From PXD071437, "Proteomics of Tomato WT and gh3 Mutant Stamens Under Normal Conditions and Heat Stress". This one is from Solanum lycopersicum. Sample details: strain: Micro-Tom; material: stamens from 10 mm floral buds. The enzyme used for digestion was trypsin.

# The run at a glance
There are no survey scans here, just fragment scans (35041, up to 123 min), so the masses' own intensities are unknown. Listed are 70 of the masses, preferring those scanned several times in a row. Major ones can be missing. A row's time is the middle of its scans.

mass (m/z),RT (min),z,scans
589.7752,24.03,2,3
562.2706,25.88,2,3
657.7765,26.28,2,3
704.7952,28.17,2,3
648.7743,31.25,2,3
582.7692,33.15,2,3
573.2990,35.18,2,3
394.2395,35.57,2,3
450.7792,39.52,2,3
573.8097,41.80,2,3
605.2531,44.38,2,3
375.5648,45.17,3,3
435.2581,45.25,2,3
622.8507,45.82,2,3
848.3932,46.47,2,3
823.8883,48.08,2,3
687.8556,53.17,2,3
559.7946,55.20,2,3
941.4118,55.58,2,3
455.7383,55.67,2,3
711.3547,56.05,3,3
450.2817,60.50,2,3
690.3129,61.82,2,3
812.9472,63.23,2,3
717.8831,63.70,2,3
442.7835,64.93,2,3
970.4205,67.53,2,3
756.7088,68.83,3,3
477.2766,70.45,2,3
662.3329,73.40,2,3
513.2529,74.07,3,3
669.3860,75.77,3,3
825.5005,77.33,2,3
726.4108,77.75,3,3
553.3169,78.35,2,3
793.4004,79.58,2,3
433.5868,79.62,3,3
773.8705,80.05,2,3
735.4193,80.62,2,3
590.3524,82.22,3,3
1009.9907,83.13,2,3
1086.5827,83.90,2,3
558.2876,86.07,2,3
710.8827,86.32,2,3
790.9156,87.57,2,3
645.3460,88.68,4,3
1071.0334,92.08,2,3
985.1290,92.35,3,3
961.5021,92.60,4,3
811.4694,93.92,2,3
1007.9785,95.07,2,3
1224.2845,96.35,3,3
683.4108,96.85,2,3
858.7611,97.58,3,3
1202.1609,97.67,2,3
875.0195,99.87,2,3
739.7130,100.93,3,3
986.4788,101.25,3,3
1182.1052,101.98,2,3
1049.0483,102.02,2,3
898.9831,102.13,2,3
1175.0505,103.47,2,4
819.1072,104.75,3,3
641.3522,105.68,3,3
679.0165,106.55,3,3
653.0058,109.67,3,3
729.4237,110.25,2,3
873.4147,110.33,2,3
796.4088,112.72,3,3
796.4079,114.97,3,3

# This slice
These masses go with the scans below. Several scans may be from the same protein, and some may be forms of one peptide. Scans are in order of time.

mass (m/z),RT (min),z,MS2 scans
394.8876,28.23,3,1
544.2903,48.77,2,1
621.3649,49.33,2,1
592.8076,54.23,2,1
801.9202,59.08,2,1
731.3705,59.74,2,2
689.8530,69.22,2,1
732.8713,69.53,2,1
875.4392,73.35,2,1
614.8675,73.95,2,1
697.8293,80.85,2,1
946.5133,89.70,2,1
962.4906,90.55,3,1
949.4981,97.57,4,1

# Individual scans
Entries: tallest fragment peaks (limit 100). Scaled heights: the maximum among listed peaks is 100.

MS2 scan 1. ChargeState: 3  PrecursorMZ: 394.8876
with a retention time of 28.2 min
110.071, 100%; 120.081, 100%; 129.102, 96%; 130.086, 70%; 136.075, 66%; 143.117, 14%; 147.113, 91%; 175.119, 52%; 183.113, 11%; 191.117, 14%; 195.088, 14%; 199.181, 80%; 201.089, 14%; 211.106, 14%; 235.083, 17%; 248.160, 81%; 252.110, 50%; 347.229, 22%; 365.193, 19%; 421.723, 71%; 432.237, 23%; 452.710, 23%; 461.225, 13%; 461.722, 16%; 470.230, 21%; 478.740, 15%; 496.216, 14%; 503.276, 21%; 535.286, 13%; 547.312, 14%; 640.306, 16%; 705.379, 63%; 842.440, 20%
Fragment matches: 147.113 y(1), 248.160 y(2), 347.229 y(3), 547.312 y(5), 705.379 y(7), 842.440 y(8), 421.723 y(8) 2+, 478.740 y(9) 2+, 535.286 y(10) 2+, 129.102 y(1)-H2O, 130.086 y(1)-NH3, 470.230 y(9)-NH3 2+, 199.181 a(2), 195.088 int. HG, 201.089 int. AE, 252.110 int. NH, 365.193 int. LNH, 110.071 imm. H
Call: LLNHGTAEVTK
Probability correct: 0.99
Source protein: V-type proton ATPase subunit H (LOC101264594, A0A3Q7J3B7)

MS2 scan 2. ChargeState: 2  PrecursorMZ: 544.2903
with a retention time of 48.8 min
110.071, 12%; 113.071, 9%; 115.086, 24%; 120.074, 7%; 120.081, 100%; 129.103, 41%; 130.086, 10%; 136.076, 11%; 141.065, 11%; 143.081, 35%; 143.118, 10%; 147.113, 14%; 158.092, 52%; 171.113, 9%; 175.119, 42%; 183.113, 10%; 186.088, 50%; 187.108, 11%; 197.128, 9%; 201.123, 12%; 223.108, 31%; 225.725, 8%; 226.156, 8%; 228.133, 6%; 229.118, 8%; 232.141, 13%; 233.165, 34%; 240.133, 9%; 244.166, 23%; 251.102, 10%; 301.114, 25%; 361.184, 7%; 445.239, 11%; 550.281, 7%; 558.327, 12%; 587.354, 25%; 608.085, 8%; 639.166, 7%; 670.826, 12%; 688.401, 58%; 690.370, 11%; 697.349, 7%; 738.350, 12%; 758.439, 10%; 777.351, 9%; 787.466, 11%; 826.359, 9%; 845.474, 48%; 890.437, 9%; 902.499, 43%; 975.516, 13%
Fragment matches: 175.119 y(1), 232.141 y(2), 361.184 y(3), 587.354 y(5), 688.401 y(6), 787.466 y(7), 902.499 y(8), 186.088 b(2), 301.114 b(3), 158.092 a(2)
Call: NADVTLIEGR
Probability correct: 0.99
Source protein: Glutathione reductase (GR, A0A3Q7J0B1)
Likely interfering peptide: AAVSSLINSPK, 2+, precursor 543.81. Ions: 143.081 b(2), 147.113 y(1), 244.166 y(2), 445.239 y(4), 558.327 y(5), 758.439 y(7), 845.474 y(8)

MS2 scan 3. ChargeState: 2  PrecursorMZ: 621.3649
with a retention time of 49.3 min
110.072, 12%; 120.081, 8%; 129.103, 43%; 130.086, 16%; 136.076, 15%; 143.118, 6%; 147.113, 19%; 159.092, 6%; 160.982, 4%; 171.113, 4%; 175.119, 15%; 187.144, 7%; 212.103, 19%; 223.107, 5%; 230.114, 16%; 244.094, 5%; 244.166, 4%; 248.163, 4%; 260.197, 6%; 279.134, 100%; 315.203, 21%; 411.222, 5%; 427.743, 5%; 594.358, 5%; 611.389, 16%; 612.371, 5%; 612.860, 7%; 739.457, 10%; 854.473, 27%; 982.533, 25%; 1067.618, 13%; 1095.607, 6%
Fragment matches: 147.113 y(1), 260.197 y(2), 611.389 b(5), 854.473 b(7), 427.743 b(7) 2+, 982.533 b(8), 1095.607 b(9), 129.103 y(1)-H2O, 130.086 y(1)-NH3, 1067.618 y(9)-H2O, 594.358 b(5)-NH3
Call: RLELVQDQIK
Probability correct: 0.99
Source protein: Glabrous enhancer-binding protein-like DBD domain-containing protein (LOC101262473, A0A3Q7F8W3)

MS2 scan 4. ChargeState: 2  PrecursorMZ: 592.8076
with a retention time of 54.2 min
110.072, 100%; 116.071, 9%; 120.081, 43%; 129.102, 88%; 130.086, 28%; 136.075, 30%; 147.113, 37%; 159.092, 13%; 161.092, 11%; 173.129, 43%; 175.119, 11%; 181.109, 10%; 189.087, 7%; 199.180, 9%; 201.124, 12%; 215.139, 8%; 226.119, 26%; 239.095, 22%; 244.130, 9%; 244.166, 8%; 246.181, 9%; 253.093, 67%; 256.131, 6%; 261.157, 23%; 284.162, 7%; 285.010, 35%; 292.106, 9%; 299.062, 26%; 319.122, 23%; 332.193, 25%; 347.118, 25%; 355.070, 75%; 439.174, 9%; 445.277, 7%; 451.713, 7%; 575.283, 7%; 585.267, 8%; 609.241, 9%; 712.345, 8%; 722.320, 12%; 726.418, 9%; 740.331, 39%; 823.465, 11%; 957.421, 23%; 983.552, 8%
Fragment matches: 147.113 y(1), 261.157 y(2), 332.193 y(3), 445.277 y(4), 253.093 b(2), 439.174 b(3), 740.331 b(6), 129.102 y(1)-H2O, 130.086 y(1)-NH3, 244.130 y(2)-NH3, 609.241 b(5)-H2O, 722.320 b(6)-H2O, 712.345 a(6), 110.072 imm. H, 159.092 imm. W
Call: HDWSTLIANK
Probability correct: 0.99
Source protein: Glutathione reductase (GR, A0A3Q7J0B1)

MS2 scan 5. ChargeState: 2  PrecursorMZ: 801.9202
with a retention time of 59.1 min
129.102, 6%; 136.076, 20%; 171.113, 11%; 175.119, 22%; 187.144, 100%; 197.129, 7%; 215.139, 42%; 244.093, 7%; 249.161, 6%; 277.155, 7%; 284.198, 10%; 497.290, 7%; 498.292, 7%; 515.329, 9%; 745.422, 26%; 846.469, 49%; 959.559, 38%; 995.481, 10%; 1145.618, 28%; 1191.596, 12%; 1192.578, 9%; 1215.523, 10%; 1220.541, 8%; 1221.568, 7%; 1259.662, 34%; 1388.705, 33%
Fragment matches: 175.119 y(1), 515.329 y(4), 745.422 y(6), 846.469 y(7), 959.559 y(8), 1145.618 y(10), 1259.662 y(11), 1388.705 y(12), 215.139 b(2), 197.129 b(2)-H2O, 187.144 a(2), 244.093 int. EN
Call: TIENGELTTEQVLR
Probability correct: 0.99
Source protein: V-type proton ATPase subunit H (LOC101264594, A0A3Q7J3B7)

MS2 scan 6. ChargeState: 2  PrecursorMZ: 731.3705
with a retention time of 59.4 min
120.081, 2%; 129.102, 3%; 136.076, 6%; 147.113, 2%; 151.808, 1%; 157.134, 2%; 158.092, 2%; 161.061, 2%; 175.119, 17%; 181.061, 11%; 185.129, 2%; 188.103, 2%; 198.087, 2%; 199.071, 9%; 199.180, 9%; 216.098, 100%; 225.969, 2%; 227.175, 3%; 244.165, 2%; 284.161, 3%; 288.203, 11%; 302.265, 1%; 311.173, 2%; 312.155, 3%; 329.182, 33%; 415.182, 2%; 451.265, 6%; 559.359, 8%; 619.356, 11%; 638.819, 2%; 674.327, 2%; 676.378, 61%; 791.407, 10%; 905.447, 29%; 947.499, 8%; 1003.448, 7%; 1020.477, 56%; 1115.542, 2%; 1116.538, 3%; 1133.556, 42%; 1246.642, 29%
Fragment matches: 175.119 y(1), 288.203 y(2), 451.265 y(3), 619.356 y(5), 676.378 y(6), 791.407 y(7), 905.447 y(8), 1020.477 y(9), 1133.556 y(10), 1246.642 y(11), 216.098 b(2), 329.182 b(3), 158.092 y(1)-NH3, 1003.448 y(9)-NH3, 1115.542 y(10)-H2O, 1116.538 y(10)-NH3, 198.087 b(2)-H2O, 199.071 b(2)-NH3, 311.173 b(3)-H2O, 312.155 b(3)-NH3, 188.103 a(2), 199.180 int. LL-CO, 227.175 int. LL, 136.076 imm. Y
Call: SQLLDNDGPAYIR
Probability correct: 0.99
Source protein: V-type proton ATPase subunit H (LOC101264594, A0A3Q7J3B7)

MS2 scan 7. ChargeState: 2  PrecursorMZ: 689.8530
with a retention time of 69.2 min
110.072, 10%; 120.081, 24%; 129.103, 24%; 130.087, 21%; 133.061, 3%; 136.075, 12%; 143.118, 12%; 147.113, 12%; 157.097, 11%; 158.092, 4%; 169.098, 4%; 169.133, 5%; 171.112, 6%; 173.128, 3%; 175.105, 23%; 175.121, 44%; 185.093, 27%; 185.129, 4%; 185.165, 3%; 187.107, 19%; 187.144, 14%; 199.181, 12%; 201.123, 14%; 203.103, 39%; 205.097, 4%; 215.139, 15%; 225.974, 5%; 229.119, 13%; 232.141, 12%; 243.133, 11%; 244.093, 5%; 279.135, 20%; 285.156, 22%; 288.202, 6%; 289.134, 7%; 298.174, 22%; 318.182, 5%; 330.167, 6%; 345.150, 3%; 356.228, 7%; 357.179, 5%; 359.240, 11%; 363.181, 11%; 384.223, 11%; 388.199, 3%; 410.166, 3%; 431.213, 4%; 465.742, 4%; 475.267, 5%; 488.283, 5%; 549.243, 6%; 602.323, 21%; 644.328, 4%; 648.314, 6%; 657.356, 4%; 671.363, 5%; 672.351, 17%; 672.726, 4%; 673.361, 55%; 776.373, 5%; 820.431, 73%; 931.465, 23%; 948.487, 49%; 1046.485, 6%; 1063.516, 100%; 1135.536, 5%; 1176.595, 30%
Fragment matches: 175.121 y(1), 288.202 y(2), 359.240 y(3), 488.283 y(4), 602.323 y(5), 673.361 y(6), 820.431 y(7), 948.487 y(8), 1063.516 y(9), 1176.595 y(10), 203.103 b(2), 431.213 b(4), 158.092 y(1)-NH3, 931.465 y(8)-NH3, 465.742 y(8)-H2O 2+, 1046.485 y(9)-NH3, 185.093 b(2)-H2O, 298.174 b(3)-H2O, 175.105 a(2), 185.129 int. AL, 187.144 int. TI-CO, 201.123 int. ID-CO, 215.139 int. TI, 229.119 int. ID, 244.093 int. DQ, 330.167 int. TID, 357.179 int. IDQ, 120.081 imm. F
Call: TTIDQFANEALR
Probability correct: 0.99
Source protein: Calcium-transporting ATPase (A0A3Q7FB26)

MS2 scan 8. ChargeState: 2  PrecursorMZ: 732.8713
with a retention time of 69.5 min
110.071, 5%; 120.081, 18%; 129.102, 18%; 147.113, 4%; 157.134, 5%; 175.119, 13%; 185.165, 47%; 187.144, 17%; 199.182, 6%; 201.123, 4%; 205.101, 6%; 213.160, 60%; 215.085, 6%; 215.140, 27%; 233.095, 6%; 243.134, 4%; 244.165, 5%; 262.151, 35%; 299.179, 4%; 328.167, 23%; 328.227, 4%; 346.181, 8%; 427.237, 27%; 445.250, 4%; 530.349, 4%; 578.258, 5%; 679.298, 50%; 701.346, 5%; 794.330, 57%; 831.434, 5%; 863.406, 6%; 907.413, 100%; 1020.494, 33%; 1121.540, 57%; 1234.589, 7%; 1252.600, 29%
Fragment matches: 175.119 y(1), 262.151 y(2), 578.258 y(5), 679.298 y(6), 794.330 y(7), 907.413 y(8), 1020.494 y(9), 1121.540 y(10), 1252.600 y(11), 213.160 b(2), 445.250 b(4), 1234.589 y(11)-H2O, 427.237 b(4)-H2O, 185.165 a(2), 187.144 int. TI-CO, 205.101 int. MT-CO, 215.085 int. MT-H2O, 215.140 int. TI, 233.095 int. MT, 328.167 int. LMT-H2O, 346.181 int. LMT
Call: VLMTILDTSNDSR
Probability correct: 0.99
Source protein: V-type proton ATPase subunit H (LOC101264594, A0A3Q7J3B7)

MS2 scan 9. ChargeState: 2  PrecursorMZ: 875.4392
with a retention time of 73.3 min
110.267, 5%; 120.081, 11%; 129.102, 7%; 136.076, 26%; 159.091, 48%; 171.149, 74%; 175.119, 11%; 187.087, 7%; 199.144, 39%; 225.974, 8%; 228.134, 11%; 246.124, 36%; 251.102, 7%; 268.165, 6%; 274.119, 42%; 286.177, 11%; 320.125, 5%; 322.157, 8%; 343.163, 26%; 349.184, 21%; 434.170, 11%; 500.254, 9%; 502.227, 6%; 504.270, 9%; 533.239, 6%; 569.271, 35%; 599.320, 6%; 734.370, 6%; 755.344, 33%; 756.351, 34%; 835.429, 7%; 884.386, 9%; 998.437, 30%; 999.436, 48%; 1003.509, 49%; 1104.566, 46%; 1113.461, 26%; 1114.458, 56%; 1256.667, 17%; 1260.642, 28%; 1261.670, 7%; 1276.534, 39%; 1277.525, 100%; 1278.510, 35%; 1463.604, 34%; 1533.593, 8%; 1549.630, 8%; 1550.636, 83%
Fragment matches: 504.270 y(4), 734.370 y(6), 835.429 y(7), 1003.509 y(9), 1104.566 y(10), 1260.642 y(12), 228.134 b(2), 343.163 b(3), 129.102 y(1)-H2O, 120.081 imm. F
Call: INDFGVTPATMVVEEK
Probability correct: 0.99
Source protein: Glabrous enhancer-binding protein-like DBD domain-containing protein (LOC101262473, A0A3Q7F8W3)
Likely interfering peptide: VVSWYDNEWGYSSR, 2+, precursor 874.39. Ions: 175.119 y(1), 199.144 b(2), 286.177 b(3), 349.184 y(3), 569.271 y(5), 755.344 y(6), 998.437 y(8), 1113.461 y(9), 1276.534 y(10), 1549.630 y(12)

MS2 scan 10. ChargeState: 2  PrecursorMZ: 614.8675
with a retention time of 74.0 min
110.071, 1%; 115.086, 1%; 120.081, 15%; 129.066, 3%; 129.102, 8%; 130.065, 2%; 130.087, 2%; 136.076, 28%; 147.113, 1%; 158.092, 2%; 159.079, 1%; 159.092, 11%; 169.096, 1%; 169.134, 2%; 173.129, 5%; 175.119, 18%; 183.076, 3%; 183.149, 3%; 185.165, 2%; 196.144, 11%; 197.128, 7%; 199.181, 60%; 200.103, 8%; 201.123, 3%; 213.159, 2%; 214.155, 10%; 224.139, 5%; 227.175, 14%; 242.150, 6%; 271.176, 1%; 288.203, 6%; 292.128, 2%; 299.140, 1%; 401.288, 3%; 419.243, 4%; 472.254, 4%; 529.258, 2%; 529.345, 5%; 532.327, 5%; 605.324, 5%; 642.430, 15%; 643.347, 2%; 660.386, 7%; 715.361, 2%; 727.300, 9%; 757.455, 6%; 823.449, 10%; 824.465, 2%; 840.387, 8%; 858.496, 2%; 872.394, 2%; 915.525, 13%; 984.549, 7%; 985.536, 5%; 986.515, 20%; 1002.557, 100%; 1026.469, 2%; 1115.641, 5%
Fragment matches: 175.119 y(1), 288.203 y(2), 401.288 y(3), 529.345 y(4), 642.430 y(5), 757.455 y(6), 858.496 y(7), 915.525 y(8), 1002.557 y(9), 1115.641 y(10), 227.175 b(2), 158.092 y(1)-NH3, 271.176 y(2)-NH3, 984.549 y(9)-H2O, 985.536 y(9)-NH3, 199.181 a(2), 173.129 int. IS-CO, 201.123 int. IS, 214.155 int. LQ-CO, 242.150 int. LQ
Call: LISGTDLQLLR
Probability correct: 0.99
Source protein: V-type proton ATPase subunit H (LOC101264594, A0A3Q7J3B7)

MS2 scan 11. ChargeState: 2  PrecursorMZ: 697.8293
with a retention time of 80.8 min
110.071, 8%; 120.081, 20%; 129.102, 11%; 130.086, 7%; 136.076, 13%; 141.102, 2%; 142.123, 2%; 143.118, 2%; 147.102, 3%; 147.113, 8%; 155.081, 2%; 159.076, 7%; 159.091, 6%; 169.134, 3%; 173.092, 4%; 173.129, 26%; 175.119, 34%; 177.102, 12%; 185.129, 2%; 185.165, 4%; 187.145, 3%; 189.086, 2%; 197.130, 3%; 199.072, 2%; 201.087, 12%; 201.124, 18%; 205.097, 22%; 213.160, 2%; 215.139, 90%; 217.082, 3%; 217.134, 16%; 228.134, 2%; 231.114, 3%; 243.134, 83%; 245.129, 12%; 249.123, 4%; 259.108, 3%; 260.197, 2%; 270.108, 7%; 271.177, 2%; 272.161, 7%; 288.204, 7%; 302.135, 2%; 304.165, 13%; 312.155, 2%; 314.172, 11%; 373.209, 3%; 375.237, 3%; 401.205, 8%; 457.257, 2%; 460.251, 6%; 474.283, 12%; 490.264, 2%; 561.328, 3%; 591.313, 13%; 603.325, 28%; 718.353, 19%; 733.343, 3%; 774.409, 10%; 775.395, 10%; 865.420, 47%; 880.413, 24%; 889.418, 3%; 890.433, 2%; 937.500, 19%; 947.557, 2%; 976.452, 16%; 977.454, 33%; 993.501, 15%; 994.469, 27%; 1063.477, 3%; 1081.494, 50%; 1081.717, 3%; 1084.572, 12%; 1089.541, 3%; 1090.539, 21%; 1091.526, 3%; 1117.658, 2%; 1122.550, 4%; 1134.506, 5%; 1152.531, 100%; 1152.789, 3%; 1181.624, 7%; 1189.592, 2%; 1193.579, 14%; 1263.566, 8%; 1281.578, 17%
Fragment matches: 175.119 y(1), 288.204 y(2), 474.283 y(3), 603.325 y(4), 718.353 y(5), 865.420 y(6), 994.469 y(7), 1081.494 y(8), 1152.531 y(9), 1281.578 y(10), 243.134 b(2), 314.172 b(3), 401.205 b(4), 271.177 y(2)-NH3, 457.257 y(3)-NH3, 976.452 y(7)-H2O, 1063.477 y(8)-H2O, 1263.566 y(10)-H2O, 215.139 a(2), 373.209 a(4), 159.076 int. AS, 173.092 int. EA-CO, 189.086 int. SE-CO, 199.072 int. SE-H2O, 201.087 int. EA, 217.082 int. SE, 120.081 imm. F, 159.091 imm. W
Call: LEASEFDEWIR
Probability correct: 0.75
Runners-up: none of these (0.25)

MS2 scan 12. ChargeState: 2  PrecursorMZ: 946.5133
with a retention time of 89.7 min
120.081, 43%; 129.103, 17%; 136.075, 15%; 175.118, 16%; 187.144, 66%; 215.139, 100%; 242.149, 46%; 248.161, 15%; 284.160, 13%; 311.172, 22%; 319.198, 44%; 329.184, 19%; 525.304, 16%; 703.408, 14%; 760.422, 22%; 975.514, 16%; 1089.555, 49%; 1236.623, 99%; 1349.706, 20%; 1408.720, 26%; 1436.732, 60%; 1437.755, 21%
Fragment matches: 248.161 y(2), 319.198 y(3), 760.422 y(8), 975.514 y(10), 1089.555 y(11), 1236.623 y(12), 1349.706 y(13), 1436.732 y(14), 215.139 b(2), 129.103 y(1)-H2O, 525.304 b(5)-H2O, 187.144 a(2), 242.149 int. LQ, 311.172 int. LQS-H2O, 329.184 int. LQS, 120.081 imm. F
Call: TLLQSIFNNTGGEVVATK
Probability correct: 0.99
Source protein: Calcium-transporting ATPase (A0A3Q7FB26)

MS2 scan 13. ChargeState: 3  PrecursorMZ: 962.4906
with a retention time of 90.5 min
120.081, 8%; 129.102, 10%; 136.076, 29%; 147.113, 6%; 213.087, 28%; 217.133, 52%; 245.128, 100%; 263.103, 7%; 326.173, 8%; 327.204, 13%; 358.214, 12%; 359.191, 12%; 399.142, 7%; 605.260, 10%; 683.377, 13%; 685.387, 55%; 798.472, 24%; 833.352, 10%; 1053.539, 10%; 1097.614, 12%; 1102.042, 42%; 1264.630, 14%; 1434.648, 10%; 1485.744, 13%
Fragment matches: 147.113 y(1), 359.191 y(3), 685.387 y(6), 798.472 y(7), 1097.614 y(10), 1485.744 y(14), 1102.042 y(21) 2+, 1264.630 y(24) 2+, 245.128 b(2), 358.214 b(3), 683.377 b(6), 129.102 y(1)-H2O, 217.133 a(2), 213.087 int. PD, 326.173 int. IPD, 327.204 int. PTK, 605.260 int. PGSEYA, 120.081 imm. F, 136.076 imm. Y
Call: PFIPDIPGSEYAIDSDAALDLPTKPDK
Probability correct: 0.90
Source protein: Glutathione reductase (GR, A0A3Q7J0B1)

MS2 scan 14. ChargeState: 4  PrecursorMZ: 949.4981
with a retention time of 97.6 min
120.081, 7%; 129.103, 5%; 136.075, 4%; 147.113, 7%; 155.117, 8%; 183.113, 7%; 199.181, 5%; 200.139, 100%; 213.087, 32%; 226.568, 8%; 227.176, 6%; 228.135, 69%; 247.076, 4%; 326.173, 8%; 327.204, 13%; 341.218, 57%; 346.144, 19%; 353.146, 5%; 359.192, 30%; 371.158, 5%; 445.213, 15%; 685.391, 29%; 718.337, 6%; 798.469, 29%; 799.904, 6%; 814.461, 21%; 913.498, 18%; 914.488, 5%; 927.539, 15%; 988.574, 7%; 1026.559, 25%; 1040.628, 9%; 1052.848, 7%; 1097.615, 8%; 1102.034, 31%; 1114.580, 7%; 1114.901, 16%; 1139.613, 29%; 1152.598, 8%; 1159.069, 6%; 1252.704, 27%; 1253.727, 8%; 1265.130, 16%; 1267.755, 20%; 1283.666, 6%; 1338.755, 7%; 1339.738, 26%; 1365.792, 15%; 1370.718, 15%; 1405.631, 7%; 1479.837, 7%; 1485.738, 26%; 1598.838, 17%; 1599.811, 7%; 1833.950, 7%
Compared with scan 13, the neutral mass is about 909.51 Da heavier. Recurring here: that scan's y(1), y(3), y(6), y(7), y(10), y(14) and y(21) 2+. Shifted by that mass: scan 13's b(3) to 1267.755 (b(12) here).
Fragment matches: 147.113 y(1), 359.192 y(3), 685.391 y(6), 798.469 y(7), 913.498 y(8), 1097.615 y(10), 1283.666 y(12), 1370.718 y(13), 1485.738 y(14), 1598.838 y(15), 799.904 y(15) 2+, 1102.034 y(21) 2+, 1114.580 y(32) 3+, 228.135 b(2), 341.218 b(3), 1267.755 b(12), 1479.837 b(14), 129.103 y(1)-H2O, 200.139 a(2), 199.181 int. IL-CO, 213.087 int. PD, 227.176 int. IL, 326.173 int. IPD, 327.204 int. PTK, 371.158 int. PGSE, 120.081 imm. F, 136.075 imm. Y
Call: NILISVGGRPFIPDIPGSEYAIDSDAALDLPTKPDK
Probability correct: 0.90
Source protein: Glutathione reductase (GR, A0A3Q7J0B1)

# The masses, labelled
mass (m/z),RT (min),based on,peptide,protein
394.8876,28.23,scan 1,LLNHGTAEVTK,V-type proton ATPase subunit H (A0A3Q7J3B7)
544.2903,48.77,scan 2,NADVTLIEGR,Glutathione reductase (A0A3Q7J0B1)
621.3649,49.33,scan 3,RLELVQDQIK,Glabrous enhancer-binding protein-like DBD domain-containing protein (A0A3Q7F8W3)
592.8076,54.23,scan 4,HDWSTLIANK,Glutathione reductase (A0A3Q7J0B1)
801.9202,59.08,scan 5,TIENGELTTEQVLR,V-type proton ATPase subunit H (A0A3Q7J3B7)
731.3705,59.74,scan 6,SQLLDNDGPAYIR,V-type proton ATPase subunit H (A0A3Q7J3B7)
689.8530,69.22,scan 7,TTIDQFANEALR,Calcium-transporting ATPase (A0A3Q7FB26)
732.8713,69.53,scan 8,VLMTILDTSNDSR,V-type proton ATPase subunit H (A0A3Q7J3B7)
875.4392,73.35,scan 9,INDFGVTPATMVVEEK,Glabrous enhancer-binding protein-like DBD domain-containing protein (A0A3Q7F8W3)
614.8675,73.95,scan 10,LISGTDLQLLR,V-type proton ATPase subunit H (A0A3Q7J3B7)
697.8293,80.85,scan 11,LEASEFDEWIR (uncertain),-
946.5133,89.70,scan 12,TLLQSIFNNTGGEVVATK,Calcium-transporting ATPase (A0A3Q7FB26)
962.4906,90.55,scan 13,PFIPDIPGSEYAIDSDAALDLPTKPDK,Glutathione reductase (A0A3Q7J0B1)
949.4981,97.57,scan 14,NILISVGGRPFIPDIPGSEYAIDSDAALDLPTKPDK,Glutathione reductase (A0A3Q7J0B1)

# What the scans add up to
- Scans 1, 5, 6, 8 and 10: 5 peptides of V-type proton ATPase subunit H (LOC101264594, A0A3Q7J3B7). These scans cover residues 2-15, 28-38, 49-61, 376-388 and 423-433 of its 454 residues.
- Scans 2, 4, 13 and 14: 4 peptides of Glutathione reductase (GR, A0A3Q7J0B1). These scans cover residues 164-173, 190-199 and 219-254 of its 557 residues.
- Scans 3 and 9: 2 peptides of Glabrous enhancer-binding protein-like DBD domain-containing protein (LOC101262473, A0A3Q7F8W3). These scans cover residues 91-106 and 401-410 of its 421 residues.
- Scans 7 and 12: 2 peptides of Calcium-transporting ATPase (A0A3Q7FB26). These scans cover residues 500-517 and 614-625 of its 1400 residues.